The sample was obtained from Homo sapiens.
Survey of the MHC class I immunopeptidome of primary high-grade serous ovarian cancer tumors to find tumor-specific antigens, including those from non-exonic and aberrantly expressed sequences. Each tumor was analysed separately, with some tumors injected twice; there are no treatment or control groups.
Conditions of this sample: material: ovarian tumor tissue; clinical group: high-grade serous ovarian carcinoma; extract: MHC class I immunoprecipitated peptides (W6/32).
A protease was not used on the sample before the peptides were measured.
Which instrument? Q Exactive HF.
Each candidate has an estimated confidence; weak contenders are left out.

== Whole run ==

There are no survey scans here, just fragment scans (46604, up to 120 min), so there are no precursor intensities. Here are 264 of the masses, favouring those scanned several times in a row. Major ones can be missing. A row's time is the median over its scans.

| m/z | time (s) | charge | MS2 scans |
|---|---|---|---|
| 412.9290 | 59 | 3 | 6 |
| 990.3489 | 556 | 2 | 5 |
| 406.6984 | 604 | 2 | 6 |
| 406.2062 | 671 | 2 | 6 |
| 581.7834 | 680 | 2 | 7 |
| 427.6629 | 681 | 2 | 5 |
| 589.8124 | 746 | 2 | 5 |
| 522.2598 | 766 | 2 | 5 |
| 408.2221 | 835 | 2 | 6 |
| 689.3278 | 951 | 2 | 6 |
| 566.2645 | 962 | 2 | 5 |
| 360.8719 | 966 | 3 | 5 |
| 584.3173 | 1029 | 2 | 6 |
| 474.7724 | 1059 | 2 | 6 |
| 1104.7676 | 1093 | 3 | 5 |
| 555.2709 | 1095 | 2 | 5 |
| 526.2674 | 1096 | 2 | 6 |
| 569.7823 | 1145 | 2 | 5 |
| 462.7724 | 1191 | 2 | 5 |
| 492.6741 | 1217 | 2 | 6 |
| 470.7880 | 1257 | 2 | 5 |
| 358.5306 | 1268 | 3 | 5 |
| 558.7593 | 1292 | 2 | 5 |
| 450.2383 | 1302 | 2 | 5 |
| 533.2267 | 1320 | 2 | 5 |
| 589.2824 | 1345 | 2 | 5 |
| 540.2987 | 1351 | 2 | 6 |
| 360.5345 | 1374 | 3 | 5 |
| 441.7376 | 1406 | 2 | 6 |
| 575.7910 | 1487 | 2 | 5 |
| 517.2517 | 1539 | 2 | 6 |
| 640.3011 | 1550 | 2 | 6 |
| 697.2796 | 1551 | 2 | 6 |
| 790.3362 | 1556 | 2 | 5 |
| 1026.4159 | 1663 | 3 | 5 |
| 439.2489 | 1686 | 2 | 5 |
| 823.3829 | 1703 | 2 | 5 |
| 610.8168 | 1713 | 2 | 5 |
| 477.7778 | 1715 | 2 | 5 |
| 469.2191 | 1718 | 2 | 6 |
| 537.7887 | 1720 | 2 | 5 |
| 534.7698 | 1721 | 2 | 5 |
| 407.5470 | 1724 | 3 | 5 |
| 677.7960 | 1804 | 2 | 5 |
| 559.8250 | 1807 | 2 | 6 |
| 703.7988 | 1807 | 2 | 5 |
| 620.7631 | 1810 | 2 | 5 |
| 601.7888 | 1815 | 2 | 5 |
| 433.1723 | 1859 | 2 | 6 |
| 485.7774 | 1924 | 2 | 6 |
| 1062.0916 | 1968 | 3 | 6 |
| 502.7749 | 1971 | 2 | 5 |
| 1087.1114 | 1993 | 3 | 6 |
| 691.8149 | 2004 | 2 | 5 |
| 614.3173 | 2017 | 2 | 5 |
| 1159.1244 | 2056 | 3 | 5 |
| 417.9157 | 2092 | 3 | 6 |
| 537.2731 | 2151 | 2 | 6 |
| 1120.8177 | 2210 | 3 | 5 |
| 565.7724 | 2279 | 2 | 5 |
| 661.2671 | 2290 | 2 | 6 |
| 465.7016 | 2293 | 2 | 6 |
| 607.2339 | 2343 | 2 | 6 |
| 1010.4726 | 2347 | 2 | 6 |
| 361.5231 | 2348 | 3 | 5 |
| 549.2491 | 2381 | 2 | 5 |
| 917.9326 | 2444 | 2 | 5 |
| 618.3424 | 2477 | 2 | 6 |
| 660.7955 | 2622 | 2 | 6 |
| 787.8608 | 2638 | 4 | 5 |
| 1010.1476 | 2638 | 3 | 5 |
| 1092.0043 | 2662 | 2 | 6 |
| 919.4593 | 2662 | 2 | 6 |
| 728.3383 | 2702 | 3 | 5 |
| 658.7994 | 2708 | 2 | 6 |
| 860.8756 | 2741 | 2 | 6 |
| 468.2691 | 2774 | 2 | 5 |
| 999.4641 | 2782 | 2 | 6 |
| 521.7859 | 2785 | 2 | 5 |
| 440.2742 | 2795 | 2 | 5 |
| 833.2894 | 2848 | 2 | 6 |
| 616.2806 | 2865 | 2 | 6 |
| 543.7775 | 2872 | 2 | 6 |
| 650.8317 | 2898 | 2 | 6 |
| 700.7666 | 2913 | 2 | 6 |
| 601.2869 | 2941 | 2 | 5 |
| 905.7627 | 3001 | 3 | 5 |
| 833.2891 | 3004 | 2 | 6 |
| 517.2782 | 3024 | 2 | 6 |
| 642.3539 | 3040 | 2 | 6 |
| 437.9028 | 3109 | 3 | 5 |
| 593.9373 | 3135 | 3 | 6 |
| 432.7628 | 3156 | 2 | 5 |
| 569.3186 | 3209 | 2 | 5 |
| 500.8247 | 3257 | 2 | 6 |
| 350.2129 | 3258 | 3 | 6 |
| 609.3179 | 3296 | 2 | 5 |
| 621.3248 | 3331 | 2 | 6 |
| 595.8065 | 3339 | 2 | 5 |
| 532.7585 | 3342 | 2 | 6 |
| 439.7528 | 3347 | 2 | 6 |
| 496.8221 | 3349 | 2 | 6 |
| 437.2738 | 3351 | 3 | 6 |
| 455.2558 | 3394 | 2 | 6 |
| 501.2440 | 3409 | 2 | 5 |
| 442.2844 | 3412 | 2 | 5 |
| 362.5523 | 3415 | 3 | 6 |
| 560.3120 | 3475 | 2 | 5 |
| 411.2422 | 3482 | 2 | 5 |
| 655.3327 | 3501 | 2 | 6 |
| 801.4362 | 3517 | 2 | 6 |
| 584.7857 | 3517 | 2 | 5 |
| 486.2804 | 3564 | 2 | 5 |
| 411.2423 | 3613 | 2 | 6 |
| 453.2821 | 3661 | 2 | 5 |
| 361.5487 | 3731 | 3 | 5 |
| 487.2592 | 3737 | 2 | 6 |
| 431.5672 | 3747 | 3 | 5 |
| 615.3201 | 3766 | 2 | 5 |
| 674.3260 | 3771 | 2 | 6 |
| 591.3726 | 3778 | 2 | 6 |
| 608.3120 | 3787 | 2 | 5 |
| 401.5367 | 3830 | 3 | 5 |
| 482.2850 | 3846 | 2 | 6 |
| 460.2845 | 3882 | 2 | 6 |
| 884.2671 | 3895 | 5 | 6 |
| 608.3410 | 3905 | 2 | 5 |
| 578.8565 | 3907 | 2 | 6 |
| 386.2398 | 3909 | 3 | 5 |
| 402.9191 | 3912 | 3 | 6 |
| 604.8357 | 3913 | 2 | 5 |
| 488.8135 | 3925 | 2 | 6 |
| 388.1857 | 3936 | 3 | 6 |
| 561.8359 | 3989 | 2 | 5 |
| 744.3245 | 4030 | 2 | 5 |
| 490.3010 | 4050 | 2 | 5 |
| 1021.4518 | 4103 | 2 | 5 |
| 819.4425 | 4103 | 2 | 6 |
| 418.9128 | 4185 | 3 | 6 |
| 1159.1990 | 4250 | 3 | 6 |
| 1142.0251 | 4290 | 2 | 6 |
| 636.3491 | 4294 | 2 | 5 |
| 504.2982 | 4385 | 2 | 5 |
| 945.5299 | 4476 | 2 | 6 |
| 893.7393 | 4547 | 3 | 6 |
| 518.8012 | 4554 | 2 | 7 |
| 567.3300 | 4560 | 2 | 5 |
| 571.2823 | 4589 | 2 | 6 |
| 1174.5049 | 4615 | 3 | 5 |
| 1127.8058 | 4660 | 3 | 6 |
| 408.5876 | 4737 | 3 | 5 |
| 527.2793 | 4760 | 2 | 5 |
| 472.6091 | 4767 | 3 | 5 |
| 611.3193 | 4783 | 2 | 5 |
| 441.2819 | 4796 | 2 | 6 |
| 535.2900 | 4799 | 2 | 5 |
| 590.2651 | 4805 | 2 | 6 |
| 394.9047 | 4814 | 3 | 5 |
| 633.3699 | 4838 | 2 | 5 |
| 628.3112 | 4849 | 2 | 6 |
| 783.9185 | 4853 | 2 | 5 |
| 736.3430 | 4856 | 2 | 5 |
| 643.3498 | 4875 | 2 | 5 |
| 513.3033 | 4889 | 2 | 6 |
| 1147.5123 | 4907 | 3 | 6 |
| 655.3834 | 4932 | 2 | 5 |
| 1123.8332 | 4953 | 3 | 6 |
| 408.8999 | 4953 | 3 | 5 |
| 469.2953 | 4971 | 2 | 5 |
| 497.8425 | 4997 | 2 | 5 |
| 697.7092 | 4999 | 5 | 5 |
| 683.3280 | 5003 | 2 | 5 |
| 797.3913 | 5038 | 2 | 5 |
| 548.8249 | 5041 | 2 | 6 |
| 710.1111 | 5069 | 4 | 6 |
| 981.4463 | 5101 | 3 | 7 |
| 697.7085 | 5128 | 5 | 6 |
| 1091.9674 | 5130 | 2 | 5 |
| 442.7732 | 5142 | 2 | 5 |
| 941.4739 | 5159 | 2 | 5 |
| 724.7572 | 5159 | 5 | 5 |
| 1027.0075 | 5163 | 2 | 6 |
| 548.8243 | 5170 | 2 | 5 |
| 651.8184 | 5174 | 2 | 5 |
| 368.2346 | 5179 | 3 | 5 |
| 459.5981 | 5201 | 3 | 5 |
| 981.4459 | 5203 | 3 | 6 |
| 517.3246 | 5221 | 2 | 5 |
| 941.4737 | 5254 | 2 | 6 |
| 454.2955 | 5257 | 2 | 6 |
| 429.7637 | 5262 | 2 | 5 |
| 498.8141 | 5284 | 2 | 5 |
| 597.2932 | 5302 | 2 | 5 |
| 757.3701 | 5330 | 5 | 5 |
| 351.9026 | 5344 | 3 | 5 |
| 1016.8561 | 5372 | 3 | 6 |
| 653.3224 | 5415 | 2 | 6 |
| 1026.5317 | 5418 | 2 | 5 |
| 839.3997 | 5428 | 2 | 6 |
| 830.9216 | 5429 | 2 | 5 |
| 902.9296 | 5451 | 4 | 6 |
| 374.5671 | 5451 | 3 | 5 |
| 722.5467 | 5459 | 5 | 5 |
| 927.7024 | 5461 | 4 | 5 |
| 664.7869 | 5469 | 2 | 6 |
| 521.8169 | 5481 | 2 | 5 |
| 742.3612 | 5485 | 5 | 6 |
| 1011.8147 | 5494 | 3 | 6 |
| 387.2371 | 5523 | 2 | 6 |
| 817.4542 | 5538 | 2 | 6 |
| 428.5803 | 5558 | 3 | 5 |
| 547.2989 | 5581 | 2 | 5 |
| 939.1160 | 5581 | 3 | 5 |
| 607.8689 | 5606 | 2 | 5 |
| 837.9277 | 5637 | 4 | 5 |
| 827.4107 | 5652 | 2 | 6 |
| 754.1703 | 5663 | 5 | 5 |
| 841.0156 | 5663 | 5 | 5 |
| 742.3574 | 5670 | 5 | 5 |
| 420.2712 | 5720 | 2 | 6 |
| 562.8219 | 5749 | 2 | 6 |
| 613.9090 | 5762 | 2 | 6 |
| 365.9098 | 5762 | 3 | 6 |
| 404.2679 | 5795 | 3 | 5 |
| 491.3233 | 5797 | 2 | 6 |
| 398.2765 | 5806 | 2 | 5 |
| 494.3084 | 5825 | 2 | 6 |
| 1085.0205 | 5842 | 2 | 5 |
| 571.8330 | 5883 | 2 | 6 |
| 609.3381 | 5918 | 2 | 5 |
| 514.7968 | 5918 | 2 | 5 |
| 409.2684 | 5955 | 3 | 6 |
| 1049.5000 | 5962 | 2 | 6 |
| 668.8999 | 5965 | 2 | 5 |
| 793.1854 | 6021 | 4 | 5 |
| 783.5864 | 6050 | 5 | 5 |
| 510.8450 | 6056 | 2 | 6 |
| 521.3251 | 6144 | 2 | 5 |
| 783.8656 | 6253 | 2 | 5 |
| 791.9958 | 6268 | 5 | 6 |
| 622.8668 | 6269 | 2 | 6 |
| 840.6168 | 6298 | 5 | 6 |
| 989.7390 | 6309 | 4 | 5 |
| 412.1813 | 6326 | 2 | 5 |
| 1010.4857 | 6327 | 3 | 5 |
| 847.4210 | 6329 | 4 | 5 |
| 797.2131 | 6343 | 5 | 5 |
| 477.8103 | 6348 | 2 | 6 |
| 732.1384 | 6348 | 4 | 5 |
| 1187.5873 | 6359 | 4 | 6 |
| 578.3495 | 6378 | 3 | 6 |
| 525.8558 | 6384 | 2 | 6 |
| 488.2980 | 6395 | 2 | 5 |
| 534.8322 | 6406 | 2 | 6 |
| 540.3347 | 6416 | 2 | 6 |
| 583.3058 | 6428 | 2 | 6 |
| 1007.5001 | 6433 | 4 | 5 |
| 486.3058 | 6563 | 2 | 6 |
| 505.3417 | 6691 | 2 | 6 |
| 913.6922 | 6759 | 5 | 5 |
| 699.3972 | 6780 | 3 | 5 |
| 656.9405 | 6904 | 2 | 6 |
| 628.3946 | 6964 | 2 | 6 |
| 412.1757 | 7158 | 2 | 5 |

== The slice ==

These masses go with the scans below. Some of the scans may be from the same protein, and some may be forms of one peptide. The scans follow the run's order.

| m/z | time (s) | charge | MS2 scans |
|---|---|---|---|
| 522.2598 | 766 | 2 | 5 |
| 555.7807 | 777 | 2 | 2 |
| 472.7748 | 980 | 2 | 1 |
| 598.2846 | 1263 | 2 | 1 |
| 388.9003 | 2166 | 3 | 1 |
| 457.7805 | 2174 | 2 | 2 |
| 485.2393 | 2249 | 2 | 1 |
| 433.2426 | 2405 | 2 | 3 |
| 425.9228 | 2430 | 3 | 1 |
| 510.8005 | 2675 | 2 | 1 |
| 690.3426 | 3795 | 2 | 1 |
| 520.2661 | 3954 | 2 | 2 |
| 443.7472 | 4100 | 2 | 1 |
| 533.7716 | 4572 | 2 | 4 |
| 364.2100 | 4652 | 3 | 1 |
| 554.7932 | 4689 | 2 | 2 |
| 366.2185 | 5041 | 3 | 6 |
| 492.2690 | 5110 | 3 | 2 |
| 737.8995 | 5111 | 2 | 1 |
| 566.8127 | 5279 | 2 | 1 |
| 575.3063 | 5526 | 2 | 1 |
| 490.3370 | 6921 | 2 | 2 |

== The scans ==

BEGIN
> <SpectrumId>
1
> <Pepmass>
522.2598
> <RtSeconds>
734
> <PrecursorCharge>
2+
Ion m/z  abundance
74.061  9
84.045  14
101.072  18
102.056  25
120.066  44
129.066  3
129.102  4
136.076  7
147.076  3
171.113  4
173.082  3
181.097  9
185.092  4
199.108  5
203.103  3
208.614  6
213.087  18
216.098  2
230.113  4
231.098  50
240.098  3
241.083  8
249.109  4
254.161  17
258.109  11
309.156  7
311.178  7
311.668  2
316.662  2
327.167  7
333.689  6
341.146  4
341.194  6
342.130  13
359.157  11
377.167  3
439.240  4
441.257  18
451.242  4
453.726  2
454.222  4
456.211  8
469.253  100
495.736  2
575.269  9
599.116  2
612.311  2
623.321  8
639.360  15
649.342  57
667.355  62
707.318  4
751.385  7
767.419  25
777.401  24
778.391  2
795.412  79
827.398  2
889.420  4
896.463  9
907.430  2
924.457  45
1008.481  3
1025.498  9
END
Leading candidate: RPSQPTQET
How sure: 99%
From: Thioredoxin-interacting protein (TXNIP, Q9H3M7)
Ion assignments: 74.061 [imm. T]; 84.045 [imm. E-H2O]; 101.072 [imm. Q]; 102.056 [y1-H2O]; 120.066 [y1]; 171.113 [int. PT-CO]; 181.097 [int. PT-H2O]; 185.092 [int. PS]; 199.108 [int. PT]; 216.098 [int. SQ]; 230.113 [int. TQ]; 231.098 [y2-H2O]; 240.098 [int. QE-H2O]; 249.109 [y2]; 254.161 [b2]; 258.109 [int. QE]; 309.156 [int. QPT-H2O]; 327.167 [int. QPT]; 341.194 [b3]; 359.157 [y3-H2O]; 377.167 [y3]; 441.257 [a4]; 451.242 [b4-H2O]; 453.726 [b8-H2O 2+]; 454.222 [b8-NH3 2+]; 456.211 [int. PTQE]; 469.253 [b4]; 575.269 [y5]; 639.360 [a6]; 649.342 [b6-H2O]; 667.355 [b6]; 767.419 [a7]; 777.401 [b7-H2O]; 778.391 [b7-NH3]; 795.412 [b7]; 896.463 [a8]; 907.430 [b8-NH3]; 924.457 [b8]

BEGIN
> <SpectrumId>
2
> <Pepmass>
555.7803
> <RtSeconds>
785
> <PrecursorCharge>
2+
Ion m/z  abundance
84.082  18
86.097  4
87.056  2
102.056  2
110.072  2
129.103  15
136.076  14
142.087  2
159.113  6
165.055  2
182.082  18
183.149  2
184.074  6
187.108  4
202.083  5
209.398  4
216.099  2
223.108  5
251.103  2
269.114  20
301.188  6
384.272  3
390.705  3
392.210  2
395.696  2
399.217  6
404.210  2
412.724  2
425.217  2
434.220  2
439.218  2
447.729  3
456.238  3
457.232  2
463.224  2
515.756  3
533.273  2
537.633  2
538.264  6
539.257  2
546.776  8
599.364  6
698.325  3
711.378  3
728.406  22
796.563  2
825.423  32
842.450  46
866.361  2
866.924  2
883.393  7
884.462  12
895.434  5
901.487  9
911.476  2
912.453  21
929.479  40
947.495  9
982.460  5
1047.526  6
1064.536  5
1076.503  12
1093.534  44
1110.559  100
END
Leading candidate: KVRSQENSY
How sure: 99%
From: Laminin subunit gamma-2 (LAMC2, Q13753)
Ion assignments: 84.082 [imm. K-NH3]; 87.056 [imm. N]; 102.056 [imm. E]; 136.076 [imm. Y]; 182.082 [y1]; 184.074 [int. NS-H2O]; 202.083 [int. NS]; 216.099 [int. SQ]; 251.103 [y2-H2O]; 269.114 [y2]; 384.272 [b3]; 412.724 [b7-H2O 2+]; 456.238 [b8-H2O 2+]; 546.776 [parent-H2O 2+]; 599.364 [b5]; 711.378 [b6-NH3]; 728.406 [b6]; 825.423 [b7-NH3]; 842.450 [b7]; 866.361 [y7-NH3]; 883.393 [y7]; 901.487 [a8]; 911.476 [b8-H2O]; 912.453 [b8-NH3]; 929.479 [b8]; 982.460 [y8]; 1110.559 [parent]

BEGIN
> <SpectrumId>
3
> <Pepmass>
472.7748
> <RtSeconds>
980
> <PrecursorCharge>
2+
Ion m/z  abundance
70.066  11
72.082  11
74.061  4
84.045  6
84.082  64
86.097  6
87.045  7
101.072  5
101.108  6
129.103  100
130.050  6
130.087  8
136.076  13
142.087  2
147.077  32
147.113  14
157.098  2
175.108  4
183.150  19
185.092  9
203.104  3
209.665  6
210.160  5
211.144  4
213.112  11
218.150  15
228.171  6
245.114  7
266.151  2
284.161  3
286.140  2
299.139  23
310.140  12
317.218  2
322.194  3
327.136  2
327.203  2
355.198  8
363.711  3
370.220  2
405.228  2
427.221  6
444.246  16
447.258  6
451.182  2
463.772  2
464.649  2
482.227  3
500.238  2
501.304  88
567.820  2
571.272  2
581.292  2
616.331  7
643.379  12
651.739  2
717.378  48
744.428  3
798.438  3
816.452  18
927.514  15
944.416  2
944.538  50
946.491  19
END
Leading candidate: KVTDPSVAK
How sure: 99%
From: Protein O-GlcNAcase (OGA, O60502)
Ion assignments: 70.066 [imm. P]; 72.082 [imm. V]; 74.061 [imm. T]; 84.082 [imm. K-NH3]; 101.108 [a1]; 129.103 [y1-H2O]; 130.087 [y1-NH3]; 147.113 [y1]; 210.160 [b2-H2O]; 211.144 [b2-NH3]; 218.150 [y2]; 228.171 [b2]; 266.151 [int. PSV-H2O]; 284.161 [int. PSV]; 317.218 [y3]; 355.198 [b7-H2O 2+]; 427.221 [b4-NH3]; 444.246 [b4]; 463.772 [parent-H2O 2+]; 501.304 [y5]; 616.331 [y6]; 717.378 [y7]; 798.438 [b8]; 816.452 [y8]; 944.538 [parent]

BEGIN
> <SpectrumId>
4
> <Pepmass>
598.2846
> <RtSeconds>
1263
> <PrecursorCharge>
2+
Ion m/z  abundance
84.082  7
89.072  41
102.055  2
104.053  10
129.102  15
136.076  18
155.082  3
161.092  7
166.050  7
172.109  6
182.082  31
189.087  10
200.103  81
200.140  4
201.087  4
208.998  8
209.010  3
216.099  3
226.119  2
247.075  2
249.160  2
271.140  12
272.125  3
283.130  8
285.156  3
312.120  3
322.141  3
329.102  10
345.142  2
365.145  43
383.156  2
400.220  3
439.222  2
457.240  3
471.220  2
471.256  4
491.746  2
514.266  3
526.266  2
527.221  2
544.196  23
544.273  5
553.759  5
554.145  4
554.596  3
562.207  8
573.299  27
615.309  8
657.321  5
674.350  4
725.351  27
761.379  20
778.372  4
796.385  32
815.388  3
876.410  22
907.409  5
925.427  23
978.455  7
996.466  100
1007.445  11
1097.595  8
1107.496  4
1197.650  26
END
Leading candidate: AQAEAKAGEGTY
How sure: 98%
From: Pescadillo homolog (PES1, O00541)
Ion assignments: 84.082 [imm. K-NH3]; 102.055 [imm. E]; 136.076 [imm. Y]; 172.109 [a2]; 182.082 [y1]; 200.103 [b2]; 200.140 [int. AK]; 201.087 [int. AE]; 271.140 [b3]; 272.125 [int. AEA]; 283.130 [y2]; 322.141 [y3-H2O]; 345.142 [int. GEGT]; 383.156 [b4-NH3]; 400.220 [int. AEAK]; 471.220 [b5]; 553.759 [y11-H2O 2+]; 725.351 [y7]; 778.372 [y8-H2O]; 796.385 [y8]; 907.409 [y9-H2O]; 925.427 [y9]; 978.455 [y10-H2O]; 996.466 [y10]; 1107.496 [y11-NH3]
Apparently also in the isolation window: STMDSTPATER (2+, m/z 598.27): 189.087 [b2]; 573.299 [y5]; 674.350 [y6]; 761.379 [y7]; 876.410 [y8]; 1007.445 [y9]

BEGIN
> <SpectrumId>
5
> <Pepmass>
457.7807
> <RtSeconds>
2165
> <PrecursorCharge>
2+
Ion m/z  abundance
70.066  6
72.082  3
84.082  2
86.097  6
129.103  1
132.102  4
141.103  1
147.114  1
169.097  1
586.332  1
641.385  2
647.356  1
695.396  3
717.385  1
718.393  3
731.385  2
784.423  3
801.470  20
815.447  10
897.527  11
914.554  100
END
Leading candidate: RGSLARAAL
How sure: 75%
From: Small ribosomal subunit protein eS25 (RPS25, P62851), if the peptide is right
Ion assignments: 86.097 [imm. L/I]; 132.102 [y1]; 641.385 [b6]; 695.396 [b7-NH3]; 914.554 [parent]

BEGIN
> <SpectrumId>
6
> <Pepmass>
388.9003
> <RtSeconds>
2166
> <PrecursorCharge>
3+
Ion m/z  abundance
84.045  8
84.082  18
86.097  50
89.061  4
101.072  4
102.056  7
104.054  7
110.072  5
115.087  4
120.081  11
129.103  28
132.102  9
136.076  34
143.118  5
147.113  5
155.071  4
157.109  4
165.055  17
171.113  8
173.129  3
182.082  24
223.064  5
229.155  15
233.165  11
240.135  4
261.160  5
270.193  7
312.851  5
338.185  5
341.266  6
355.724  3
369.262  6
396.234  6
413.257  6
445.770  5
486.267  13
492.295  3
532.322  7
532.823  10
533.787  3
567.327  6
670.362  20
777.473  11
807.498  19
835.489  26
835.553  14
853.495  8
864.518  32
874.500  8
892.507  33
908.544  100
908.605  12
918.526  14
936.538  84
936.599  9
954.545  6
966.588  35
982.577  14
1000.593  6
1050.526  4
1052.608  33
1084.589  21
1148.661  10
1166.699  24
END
Leading candidate: TPPRRVQTPL
How sure: 99%
From: Septin-9 (SEPTIN9, Q9UHD8)
Ion assignments: 84.045 [imm. Q-NH3]; 86.097 [imm. L/I]; 101.072 [imm. Q]; 132.102 [y1]; 171.113 [a2]; 229.155 [y2]; 532.322 [y9 2+]; 807.498 [a7]; 835.489 [b7]; 908.544 [a8]; 918.526 [b8-H2O]; 936.538 [b8]; 966.588 [y8]

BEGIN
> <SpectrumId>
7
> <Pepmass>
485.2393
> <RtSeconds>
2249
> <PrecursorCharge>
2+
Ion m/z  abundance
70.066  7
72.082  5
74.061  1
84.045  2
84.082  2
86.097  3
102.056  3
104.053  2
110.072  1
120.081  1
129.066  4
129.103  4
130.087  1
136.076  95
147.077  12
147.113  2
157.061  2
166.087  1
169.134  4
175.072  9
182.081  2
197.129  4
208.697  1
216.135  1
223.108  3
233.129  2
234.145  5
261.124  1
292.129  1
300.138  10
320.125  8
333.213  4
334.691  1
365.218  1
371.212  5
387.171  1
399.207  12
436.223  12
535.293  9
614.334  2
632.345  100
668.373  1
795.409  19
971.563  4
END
Leading candidate: SSYPVCVSK
How sure: 99%
From: 2'-5'-oligoadenylate synthase 1 (OAS1, P00973)
Ion assignments: 70.066 [imm. P]; 72.082 [imm. V]; 84.082 [imm. K-NH3]; 129.103 [y1-H2O]; 130.087 [y1-NH3]; 136.076 [imm. Y]; 147.077 [a2]; 147.113 [y1]; 157.061 [b2-H2O]; 169.134 [int. PV-CO]; 175.072 [b2]; 197.129 [int. PV]; 216.135 [y2-H2O]; 233.129 [int. YP-CO]; 234.145 [y2]; 261.124 [int. YP]; 300.138 [int. PVC]; 320.125 [b3-H2O]; 333.213 [y3]; 399.207 [int. PVCV]; 436.223 [y4]; 535.293 [y5]; 614.334 [y6-H2O]; 632.345 [y6]; 795.409 [y7]

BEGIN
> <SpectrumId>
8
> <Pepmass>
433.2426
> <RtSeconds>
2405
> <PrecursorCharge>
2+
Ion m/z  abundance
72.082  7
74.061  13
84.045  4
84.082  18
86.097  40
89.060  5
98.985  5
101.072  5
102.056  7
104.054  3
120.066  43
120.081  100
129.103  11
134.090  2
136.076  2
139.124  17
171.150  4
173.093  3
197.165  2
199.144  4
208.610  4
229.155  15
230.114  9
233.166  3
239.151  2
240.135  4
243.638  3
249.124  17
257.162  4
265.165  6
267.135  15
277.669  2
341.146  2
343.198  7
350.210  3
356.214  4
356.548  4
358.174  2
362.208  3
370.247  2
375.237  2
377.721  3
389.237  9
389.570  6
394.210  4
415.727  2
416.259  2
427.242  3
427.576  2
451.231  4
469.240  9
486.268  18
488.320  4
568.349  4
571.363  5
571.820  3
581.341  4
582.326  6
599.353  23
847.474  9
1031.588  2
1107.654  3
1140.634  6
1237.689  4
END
Leading candidate: unassigned

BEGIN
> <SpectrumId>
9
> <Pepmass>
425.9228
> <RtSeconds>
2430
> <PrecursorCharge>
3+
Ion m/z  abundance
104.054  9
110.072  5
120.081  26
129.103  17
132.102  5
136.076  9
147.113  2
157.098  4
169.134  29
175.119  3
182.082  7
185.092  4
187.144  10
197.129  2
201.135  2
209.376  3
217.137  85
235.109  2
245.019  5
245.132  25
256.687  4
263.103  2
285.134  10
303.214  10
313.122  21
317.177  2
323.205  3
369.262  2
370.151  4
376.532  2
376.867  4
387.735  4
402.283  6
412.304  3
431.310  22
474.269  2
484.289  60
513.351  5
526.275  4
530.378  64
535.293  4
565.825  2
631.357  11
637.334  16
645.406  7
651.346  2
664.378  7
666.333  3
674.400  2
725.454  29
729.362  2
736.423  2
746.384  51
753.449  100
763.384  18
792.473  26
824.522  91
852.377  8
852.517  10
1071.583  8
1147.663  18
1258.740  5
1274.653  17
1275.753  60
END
Leading candidate: RVLDFDVKRK
How sure: 99%
From: E3 ubiquitin-protein ligase HUWE1 (HUWE1, Q7Z6Z7)
Ion assignments: 120.081 [imm. F]; 129.103 [y1-H2O]; 147.113 [y1]; 303.214 [y2]; 323.205 [y5 2+]; 369.262 [b3]; 387.735 [y6-H2O 2+]; 431.310 [y3]; 484.289 [b4]; 513.351 [y4-NH3]; 530.378 [y4]; 631.357 [b5]; 645.406 [y5]; 729.362 [b6-NH3]; 746.384 [b6]; 792.473 [y6]; 1275.753 [parent]

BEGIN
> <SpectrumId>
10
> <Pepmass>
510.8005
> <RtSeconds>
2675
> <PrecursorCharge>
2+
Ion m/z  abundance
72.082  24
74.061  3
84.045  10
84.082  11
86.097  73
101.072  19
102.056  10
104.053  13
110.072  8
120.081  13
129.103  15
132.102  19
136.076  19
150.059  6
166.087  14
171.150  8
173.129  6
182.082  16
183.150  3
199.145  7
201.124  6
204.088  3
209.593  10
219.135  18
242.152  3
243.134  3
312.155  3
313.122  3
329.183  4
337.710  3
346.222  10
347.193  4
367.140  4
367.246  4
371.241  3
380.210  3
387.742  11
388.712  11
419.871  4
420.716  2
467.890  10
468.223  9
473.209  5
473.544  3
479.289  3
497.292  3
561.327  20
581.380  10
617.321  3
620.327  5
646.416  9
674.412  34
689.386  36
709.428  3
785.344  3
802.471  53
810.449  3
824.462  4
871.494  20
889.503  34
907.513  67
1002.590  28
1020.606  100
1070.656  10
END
Leading candidate: IPRHGLQSL
How sure: 99%
From: Protein PRRC2B (PRRC2B, Q5JSZ5)
Ion assignments: 84.045 [imm. Q-NH3]; 86.097 [imm. L/I]; 101.072 [imm. Q]; 110.072 [imm. H]; 132.102 [y1]; 183.150 [a2]; 201.124 [y2-H2O]; 219.135 [y2]; 242.152 [int. LQ]; 329.183 [y3-H2O]; 337.710 [b6 2+]; 347.193 [y3]; 367.246 [b3]; 561.327 [b5]; 646.416 [a6]; 674.412 [b6]; 689.386 [int. PRHGLQ]; 802.471 [b7]; 871.494 [b8-H2O]; 889.503 [b8]; 907.513 [y8]

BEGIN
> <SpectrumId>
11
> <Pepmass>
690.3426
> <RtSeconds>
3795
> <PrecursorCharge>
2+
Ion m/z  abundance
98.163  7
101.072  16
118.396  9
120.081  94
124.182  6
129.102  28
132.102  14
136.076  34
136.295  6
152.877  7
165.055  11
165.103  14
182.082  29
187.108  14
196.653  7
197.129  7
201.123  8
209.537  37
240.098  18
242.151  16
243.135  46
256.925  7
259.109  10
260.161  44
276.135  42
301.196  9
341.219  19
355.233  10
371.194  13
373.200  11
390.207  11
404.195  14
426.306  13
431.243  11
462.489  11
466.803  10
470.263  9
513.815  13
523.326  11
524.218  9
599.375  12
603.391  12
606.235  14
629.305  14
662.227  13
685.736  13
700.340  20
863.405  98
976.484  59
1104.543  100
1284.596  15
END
Leading candidate: FQQIYARQYY
How sure: 99%
From: Homocysteine-responsive endoplasmic reticulum-resident ubiquitin-like domain member 1 protein (HERPUD1, Q15011)
Ion assignments: 101.072 [imm. Q]; 120.081 [imm. F]; 136.076 [imm. Y]; 182.082 [y1]; 242.151 [int. QI]; 259.109 [b2-NH3]; 276.135 [b2]; 404.195 [b3]; 629.305 [y4]; 700.340 [y5]; 863.405 [y6]; 976.484 [y7]; 1104.543 [y8]

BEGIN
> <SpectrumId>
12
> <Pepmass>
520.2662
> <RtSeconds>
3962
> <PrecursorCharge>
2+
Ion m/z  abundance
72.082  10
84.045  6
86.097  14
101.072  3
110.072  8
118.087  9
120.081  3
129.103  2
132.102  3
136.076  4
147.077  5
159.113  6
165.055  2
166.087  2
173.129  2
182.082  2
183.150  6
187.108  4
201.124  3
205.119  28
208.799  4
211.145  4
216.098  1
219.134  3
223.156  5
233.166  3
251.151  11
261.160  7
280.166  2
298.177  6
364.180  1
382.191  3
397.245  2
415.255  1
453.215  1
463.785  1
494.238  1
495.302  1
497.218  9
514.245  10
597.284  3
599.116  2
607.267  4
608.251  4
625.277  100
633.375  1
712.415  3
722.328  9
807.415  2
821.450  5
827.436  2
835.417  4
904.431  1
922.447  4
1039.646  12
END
Leading candidate: HLMDQPLSV
How sure: 99%
From: Laminin subunit gamma-2 (LAMC2, Q13753)
Ion assignments: 72.082 [imm. V]; 84.045 [imm. Q-NH3]; 86.097 [imm. L/I]; 101.072 [imm. Q]; 110.072 [imm. H]; 118.087 [y1]; 173.129 [int. LS-CO]; 183.150 [int. PL-CO]; 187.108 [y2-H2O]; 201.124 [int. LS]; 205.119 [y2]; 211.145 [int. PL]; 223.156 [a2]; 251.151 [b2]; 280.166 [int. PLS-H2O]; 298.177 [int. PLS]; 364.180 [b3-H2O]; 382.191 [b3]; 397.245 [y4-H2O]; 415.255 [y4]; 453.215 [b8-NH3 2+]; 497.218 [b4]; 597.284 [a5]; 607.267 [b5-H2O]; 608.251 [b5-NH3]; 625.277 [b5]; 722.328 [b6]; 807.415 [a7]; 835.417 [b7]; 904.431 [b8-H2O]; 922.447 [b8]

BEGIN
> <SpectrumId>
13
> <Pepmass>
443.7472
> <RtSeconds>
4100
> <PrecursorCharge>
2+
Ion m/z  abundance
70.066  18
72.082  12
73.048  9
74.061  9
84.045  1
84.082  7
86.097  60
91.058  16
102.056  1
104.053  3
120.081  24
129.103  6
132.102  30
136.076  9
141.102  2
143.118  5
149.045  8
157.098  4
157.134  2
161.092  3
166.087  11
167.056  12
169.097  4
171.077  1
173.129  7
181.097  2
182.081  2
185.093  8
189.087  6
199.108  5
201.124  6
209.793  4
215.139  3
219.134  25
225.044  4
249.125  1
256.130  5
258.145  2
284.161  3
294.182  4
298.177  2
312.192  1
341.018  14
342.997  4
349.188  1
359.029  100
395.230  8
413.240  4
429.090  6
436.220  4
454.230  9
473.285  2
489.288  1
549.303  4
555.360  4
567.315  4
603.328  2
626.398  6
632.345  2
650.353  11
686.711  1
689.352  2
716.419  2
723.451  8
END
Leading candidate: SPAPTITSL
How sure: 95%
From: E3 ubiquitin-protein ligase HUWE1 (HUWE1, Q7Z6Z7)
Ion assignments: 70.066 [imm. P]; 74.061 [imm. T]; 86.097 [imm. L/I]; 132.102 [y1]; 157.098 [a2]; 185.093 [b2]; 201.124 [y2-H2O]; 219.134 [y2]; 256.130 [b3]; 294.182 [int. PTI-H2O]; 312.192 [int. PTI]; 413.240 [int. PTIT]; 436.220 [b5-H2O]; 454.230 [b5]; 549.303 [b6-H2O]; 567.315 [b6]; 650.353 [b7-H2O]

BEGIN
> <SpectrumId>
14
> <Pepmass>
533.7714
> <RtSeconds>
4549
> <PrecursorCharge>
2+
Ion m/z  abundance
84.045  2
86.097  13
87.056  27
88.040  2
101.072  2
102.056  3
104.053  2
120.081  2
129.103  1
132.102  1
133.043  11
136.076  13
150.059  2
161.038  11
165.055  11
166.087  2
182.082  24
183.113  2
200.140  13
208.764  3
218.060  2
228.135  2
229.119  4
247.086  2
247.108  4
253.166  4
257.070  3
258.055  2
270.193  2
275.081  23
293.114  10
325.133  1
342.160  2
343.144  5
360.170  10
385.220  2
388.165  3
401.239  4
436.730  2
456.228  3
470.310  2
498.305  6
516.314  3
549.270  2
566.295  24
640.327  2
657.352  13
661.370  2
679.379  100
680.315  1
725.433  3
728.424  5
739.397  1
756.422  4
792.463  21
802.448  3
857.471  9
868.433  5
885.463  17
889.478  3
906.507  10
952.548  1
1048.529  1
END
Leading candidate: GCNILRVEY
How sure: 99%
From: Thioredoxin-interacting protein (TXNIP, Q9H3M7)
Ion assignments: 84.045 [imm. E-H2O]; 86.097 [imm. L/I]; 87.056 [imm. N]; 102.056 [imm. E]; 133.043 [a2]; 136.076 [imm. Y]; 161.038 [b2]; 182.082 [y1]; 200.140 [int. NI-CO]; 218.060 [int. CN]; 228.135 [int. NI]; 229.119 [int. VE]; 247.086 [a3]; 257.070 [b3-H2O]; 258.055 [b3-NH3]; 270.193 [int. LR]; 275.081 [b3]; 293.114 [y2-H2O]; 360.170 [a4]; 385.220 [int. RVE]; 388.165 [b4]; 498.305 [int. LRVE]; 549.270 [y4-NH3]; 566.295 [y4]; 640.327 [b6-NH3]; 657.352 [b6]; 661.370 [y5-H2O]; 679.379 [y5]; 728.424 [a7]; 739.397 [b7-NH3]; 756.422 [b7]; 792.463 [y6]; 857.471 [a8]; 868.433 [b8-NH3]; 885.463 [b8]; 889.478 [y7-NH3]; 906.507 [y7]

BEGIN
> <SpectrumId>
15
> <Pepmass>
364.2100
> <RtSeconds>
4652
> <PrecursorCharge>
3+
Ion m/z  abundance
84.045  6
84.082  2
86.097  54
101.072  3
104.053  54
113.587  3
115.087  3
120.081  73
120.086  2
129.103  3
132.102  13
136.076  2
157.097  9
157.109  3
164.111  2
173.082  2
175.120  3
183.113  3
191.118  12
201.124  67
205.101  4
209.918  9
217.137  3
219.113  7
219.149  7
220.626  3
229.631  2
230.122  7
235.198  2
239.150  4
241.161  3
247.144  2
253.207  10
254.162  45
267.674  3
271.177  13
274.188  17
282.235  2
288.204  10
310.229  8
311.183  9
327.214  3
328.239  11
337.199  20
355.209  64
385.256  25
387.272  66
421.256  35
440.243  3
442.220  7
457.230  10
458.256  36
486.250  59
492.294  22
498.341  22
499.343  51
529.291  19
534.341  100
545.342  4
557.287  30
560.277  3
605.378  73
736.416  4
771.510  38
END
Leading candidate: RPTMAFVRL
How sure: 99%
From: Anion exchange protein 2 (SLC4A2, P04920)
Ion assignments: 86.097 [imm. L/I]; 104.053 [imm. M]; 120.081 [imm. F]; 132.102 [y1]; 191.118 [int. AF-CO]; 219.113 [int. AF]; 219.149 [int. FV-CO]; 247.144 [int. FV]; 254.162 [b2]; 267.674 [y4 2+]; 271.177 [y2-NH3]; 288.204 [y2]; 327.214 [a3]; 337.199 [b3-H2O]; 355.209 [b3]; 387.272 [y3]; 458.256 [a4]; 486.250 [b4]; 529.291 [a5]; 534.341 [y4]; 557.287 [b5]; 605.378 [y5]; 736.416 [y6]

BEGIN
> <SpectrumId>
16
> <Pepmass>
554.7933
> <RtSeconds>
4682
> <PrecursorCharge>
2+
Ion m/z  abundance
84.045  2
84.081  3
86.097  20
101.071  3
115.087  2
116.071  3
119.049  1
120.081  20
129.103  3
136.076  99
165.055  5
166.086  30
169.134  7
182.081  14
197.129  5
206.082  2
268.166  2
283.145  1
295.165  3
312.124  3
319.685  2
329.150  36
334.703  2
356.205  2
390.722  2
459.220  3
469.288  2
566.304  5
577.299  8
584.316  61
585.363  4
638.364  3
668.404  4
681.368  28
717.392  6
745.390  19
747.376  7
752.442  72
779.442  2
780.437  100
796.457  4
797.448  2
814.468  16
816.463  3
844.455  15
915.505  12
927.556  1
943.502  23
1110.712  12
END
Leading candidate: AQRLDPVYF
How sure: 99%
From: Laminin subunit gamma-2 (LAMC2, Q13753)
Ion assignments: 84.045 [imm. Q-NH3]; 86.097 [imm. L/I]; 101.071 [imm. Q]; 120.081 [imm. F]; 136.076 [imm. Y]; 166.086 [y1]; 169.134 [int. PV-CO]; 197.129 [int. PV]; 329.150 [y2]; 356.205 [b3]; 390.722 [b7 2+]; 469.288 [b4]; 566.304 [b5-H2O]; 584.316 [b5]; 681.368 [b6]; 752.442 [a7]; 780.437 [b7]; 915.505 [a8]; 943.502 [b8]

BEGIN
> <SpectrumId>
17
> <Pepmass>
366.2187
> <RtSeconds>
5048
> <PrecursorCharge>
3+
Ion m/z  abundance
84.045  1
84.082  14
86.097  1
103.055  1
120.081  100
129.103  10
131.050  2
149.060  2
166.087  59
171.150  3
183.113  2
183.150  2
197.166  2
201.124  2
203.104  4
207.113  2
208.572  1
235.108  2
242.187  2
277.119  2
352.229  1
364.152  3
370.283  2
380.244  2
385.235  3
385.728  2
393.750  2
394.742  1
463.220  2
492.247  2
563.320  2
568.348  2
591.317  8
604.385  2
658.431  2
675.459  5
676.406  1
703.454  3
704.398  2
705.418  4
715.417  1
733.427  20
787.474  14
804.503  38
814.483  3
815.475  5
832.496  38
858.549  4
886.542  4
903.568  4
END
Leading candidate: KIKSFEVVF
How sure: 99%
From: Thioredoxin-interacting protein (TXNIP, Q9H3M7)
Ion assignments: 84.045 [imm. E-H2O]; 84.082 [imm. K-NH3]; 86.097 [imm. L/I]; 120.081 [imm. F]; 166.087 [y1]; 207.113 [int. SF-CO]; 235.108 [int. SF]; 242.187 [b2]; 277.119 [int. FE]; 364.152 [int. SFE]; 370.283 [b3]; 463.220 [int. SFEV]; 492.247 [int. KSFE]; 604.385 [b5]; 715.417 [b6-H2O]; 733.427 [b6]; 804.503 [a7]; 814.483 [b7-H2O]; 815.475 [b7-NH3]; 832.496 [b7]

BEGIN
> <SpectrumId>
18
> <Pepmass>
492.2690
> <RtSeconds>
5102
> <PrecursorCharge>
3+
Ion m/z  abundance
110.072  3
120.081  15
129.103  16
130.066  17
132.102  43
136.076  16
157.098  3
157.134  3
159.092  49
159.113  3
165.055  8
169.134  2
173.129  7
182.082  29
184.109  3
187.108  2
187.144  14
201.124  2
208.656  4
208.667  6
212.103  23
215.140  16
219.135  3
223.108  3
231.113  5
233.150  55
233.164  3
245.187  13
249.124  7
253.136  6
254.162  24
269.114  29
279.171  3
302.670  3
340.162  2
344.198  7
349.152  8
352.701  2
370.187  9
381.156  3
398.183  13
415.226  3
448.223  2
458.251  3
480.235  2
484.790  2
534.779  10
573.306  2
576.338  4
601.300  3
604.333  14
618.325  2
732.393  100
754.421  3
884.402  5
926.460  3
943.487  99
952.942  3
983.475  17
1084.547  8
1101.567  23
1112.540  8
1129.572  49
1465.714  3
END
Leading candidate: RPHNVQPNWITL
How sure: 99%
From: N(6)-adenosine-methyltransferase catalytic subunit METTL3 (METTL3, Q86U44)
Ion assignments: 110.072 [imm. H]; 132.102 [y1]; 159.092 [imm. W]; 184.109 [int. PN-CO]; 187.108 [b3-H2O 2+]; 212.103 [int. PN]; 215.140 [y2-H2O]; 233.150 [y2]; 253.136 [b4 2+]; 254.162 [b2]; 302.670 [b5 2+]; 340.162 [int. QPN]; 398.183 [int. PNW]; 415.226 [b7 2+]; 576.338 [a5]; 604.333 [b5]; 732.393 [b6]; 926.460 [b8-NH3]; 943.487 [b8]; 1101.567 [a9]; 1112.540 [b9-NH3]; 1129.572 [b9]

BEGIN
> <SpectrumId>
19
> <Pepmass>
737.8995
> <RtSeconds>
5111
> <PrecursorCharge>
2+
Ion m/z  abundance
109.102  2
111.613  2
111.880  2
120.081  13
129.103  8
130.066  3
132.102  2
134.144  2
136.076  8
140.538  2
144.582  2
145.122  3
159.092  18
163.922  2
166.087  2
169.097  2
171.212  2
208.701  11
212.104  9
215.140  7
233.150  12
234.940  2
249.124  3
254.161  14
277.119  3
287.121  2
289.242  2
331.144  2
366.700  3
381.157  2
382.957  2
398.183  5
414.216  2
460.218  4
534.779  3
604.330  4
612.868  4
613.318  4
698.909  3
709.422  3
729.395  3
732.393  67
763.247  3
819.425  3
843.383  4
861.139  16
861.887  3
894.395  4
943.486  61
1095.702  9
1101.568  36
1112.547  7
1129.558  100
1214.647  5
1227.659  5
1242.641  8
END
Same neutral mass as scan 18, in a different charge state and at about the same time. The peaks in common include that scan's b2, b5, b6, b8, b9, y1 and y2.
Leading candidate: RPHNVQPNWITL
How sure: 99%
From: N(6)-adenosine-methyltransferase catalytic subunit METTL3 (METTL3, Q86U44)
Ion assignments: 132.102 [y1]; 159.092 [imm. W]; 212.104 [int. PN]; 215.140 [y2-H2O]; 233.150 [y2]; 254.161 [b2]; 366.700 [b6 2+]; 398.183 [int. PNW]; 414.216 [int. NWI]; 604.330 [b5]; 613.318 [b10-NH3 2+]; 729.395 [parent-NH3 2+]; 732.393 [b6]; 943.486 [b8]; 1101.568 [a9]; 1112.547 [b9-NH3]; 1129.558 [b9]; 1214.647 [a10]; 1242.641 [b10]

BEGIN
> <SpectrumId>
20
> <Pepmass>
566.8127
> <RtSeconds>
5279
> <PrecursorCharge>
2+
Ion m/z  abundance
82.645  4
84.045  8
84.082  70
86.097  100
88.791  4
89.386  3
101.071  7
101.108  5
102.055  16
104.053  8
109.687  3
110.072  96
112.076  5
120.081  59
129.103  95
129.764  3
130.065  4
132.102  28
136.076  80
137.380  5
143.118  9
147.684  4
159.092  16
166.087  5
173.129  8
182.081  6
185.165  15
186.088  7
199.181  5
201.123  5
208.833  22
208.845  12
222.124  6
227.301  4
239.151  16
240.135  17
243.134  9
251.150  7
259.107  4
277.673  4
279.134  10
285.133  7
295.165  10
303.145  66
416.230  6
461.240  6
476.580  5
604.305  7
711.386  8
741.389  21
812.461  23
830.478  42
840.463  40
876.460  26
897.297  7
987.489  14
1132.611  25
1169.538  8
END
Leading candidate: KQFAEILHF
How sure: 99%
From: CYFIP-related Rac1 interactor B (CYRIB, Q9NUQ9)
Ion assignments: 84.045 [imm. E-H2O]; 84.082 [imm. K-NH3]; 86.097 [imm. L/I]; 101.071 [imm. Q]; 101.108 [a1]; 102.055 [imm. E]; 110.072 [imm. H]; 120.081 [imm. F]; 166.087 [y1]; 239.151 [b2-H2O]; 240.135 [b2-NH3]; 243.134 [int. EI]; 251.150 [int. LH]; 285.133 [y2-H2O]; 303.145 [y2]; 416.230 [y3]; 461.240 [int. FAEI]; 604.305 [b5]; 711.386 [y6-H2O]; 812.461 [b7-H2O]; 830.478 [b7]; 876.460 [y7]; 987.489 [y8-NH3]; 1132.611 [parent]

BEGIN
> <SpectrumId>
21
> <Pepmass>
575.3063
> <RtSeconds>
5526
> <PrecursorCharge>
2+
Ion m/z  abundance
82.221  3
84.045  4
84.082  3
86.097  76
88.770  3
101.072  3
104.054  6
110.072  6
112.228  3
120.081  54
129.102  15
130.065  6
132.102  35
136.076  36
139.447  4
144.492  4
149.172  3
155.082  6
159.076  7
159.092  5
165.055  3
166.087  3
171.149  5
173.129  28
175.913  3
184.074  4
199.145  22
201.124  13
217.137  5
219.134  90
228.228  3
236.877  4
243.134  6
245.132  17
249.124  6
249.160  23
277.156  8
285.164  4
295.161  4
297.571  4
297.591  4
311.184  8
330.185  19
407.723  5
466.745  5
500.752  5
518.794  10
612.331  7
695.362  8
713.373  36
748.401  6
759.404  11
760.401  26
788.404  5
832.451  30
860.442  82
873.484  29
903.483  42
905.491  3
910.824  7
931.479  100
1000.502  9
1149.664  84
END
Leading candidate: GPRPGFTFASL
How sure: 99%
From: Zinc finger MYND domain-containing protein 15 (ZMYND15, Q9H091)
Ion assignments: 86.097 [imm. L/I]; 120.081 [imm. F]; 132.102 [y1]; 155.082 [b2]; 159.076 [int. AS]; 201.124 [y2-H2O]; 219.134 [y2]; 249.124 [int. FT]; 311.184 [b3]; 500.752 [b10-H2O 2+]; 612.331 [b6]; 695.362 [b7-H2O]; 713.373 [b7]; 832.451 [a8]; 860.442 [b8]; 903.483 [a9]; 931.479 [b9]; 1000.502 [b10-H2O]

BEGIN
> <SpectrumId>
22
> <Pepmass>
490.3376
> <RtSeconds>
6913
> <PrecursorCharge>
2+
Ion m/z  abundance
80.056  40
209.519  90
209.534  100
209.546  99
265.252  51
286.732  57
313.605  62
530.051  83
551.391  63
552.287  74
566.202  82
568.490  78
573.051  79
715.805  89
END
Leading candidate: unassigned

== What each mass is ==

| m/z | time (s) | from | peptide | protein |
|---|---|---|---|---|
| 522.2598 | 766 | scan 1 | RPSQPTQET | TXNIP |
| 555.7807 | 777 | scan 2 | KVRSQENSY | LAMC2 |
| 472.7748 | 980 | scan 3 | KVTDPSVAK | OGA |
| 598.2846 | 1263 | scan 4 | AQAEAKAGEGTY | PES1 |
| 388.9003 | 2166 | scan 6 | TPPRRVQTPL | SEPTIN9 |
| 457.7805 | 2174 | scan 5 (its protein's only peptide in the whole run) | RGSLARAAL (uncertain) | RPS25, if the peptide is right (rests on one peptide) |
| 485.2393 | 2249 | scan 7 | SSYPVCVSK | OAS1 |
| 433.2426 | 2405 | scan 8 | unknown | - |
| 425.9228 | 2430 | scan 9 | RVLDFDVKRK | HUWE1 |
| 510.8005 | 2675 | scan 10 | IPRHGLQSL | PRRC2B |
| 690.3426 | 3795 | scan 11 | FQQIYARQYY | HERPUD1 |
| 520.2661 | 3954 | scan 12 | HLMDQPLSV | LAMC2 |
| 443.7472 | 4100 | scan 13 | SPAPTITSL | HUWE1 |
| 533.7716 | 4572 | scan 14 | GCNILRVEY | TXNIP |
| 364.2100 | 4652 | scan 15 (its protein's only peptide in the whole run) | RPTMAFVRL | SLC4A2 (rests on one peptide) |
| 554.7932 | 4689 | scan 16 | AQRLDPVYF | LAMC2 |
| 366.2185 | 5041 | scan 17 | KIKSFEVVF | TXNIP |
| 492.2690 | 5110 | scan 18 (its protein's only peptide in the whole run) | RPHNVQPNWITL | METTL3 (rests on one peptide) |
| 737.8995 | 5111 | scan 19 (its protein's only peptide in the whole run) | RPHNVQPNWITL | METTL3 (rests on one peptide) |
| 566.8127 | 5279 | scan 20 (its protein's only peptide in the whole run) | KQFAEILHF | CYRIB (rests on one peptide) |
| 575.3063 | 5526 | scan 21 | GPRPGFTFASL | ZMYND15 |
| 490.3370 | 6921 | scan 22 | unknown | - |

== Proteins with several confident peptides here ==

- Scans 1, 14 and 17: 3 peptides of Thioredoxin-interacting protein (TXNIP, Q9H3M7). These scans cover residues 6-14, 131-139 and 266-274 of its 391 residues.
- Scans 2, 12 and 16: 3 peptides of Laminin subunit gamma-2 (LAMC2, Q13753). These scans cover residues 243-251, 683-691 and 1107-1115 of its 1193 residues.
- Scans 9 and 13: 2 peptides of E3 ubiquitin-protein ligase HUWE1 (HUWE1, Q7Z6Z7). These scans cover residues 2826-2834 and 3990-3999 of its 4374 residues.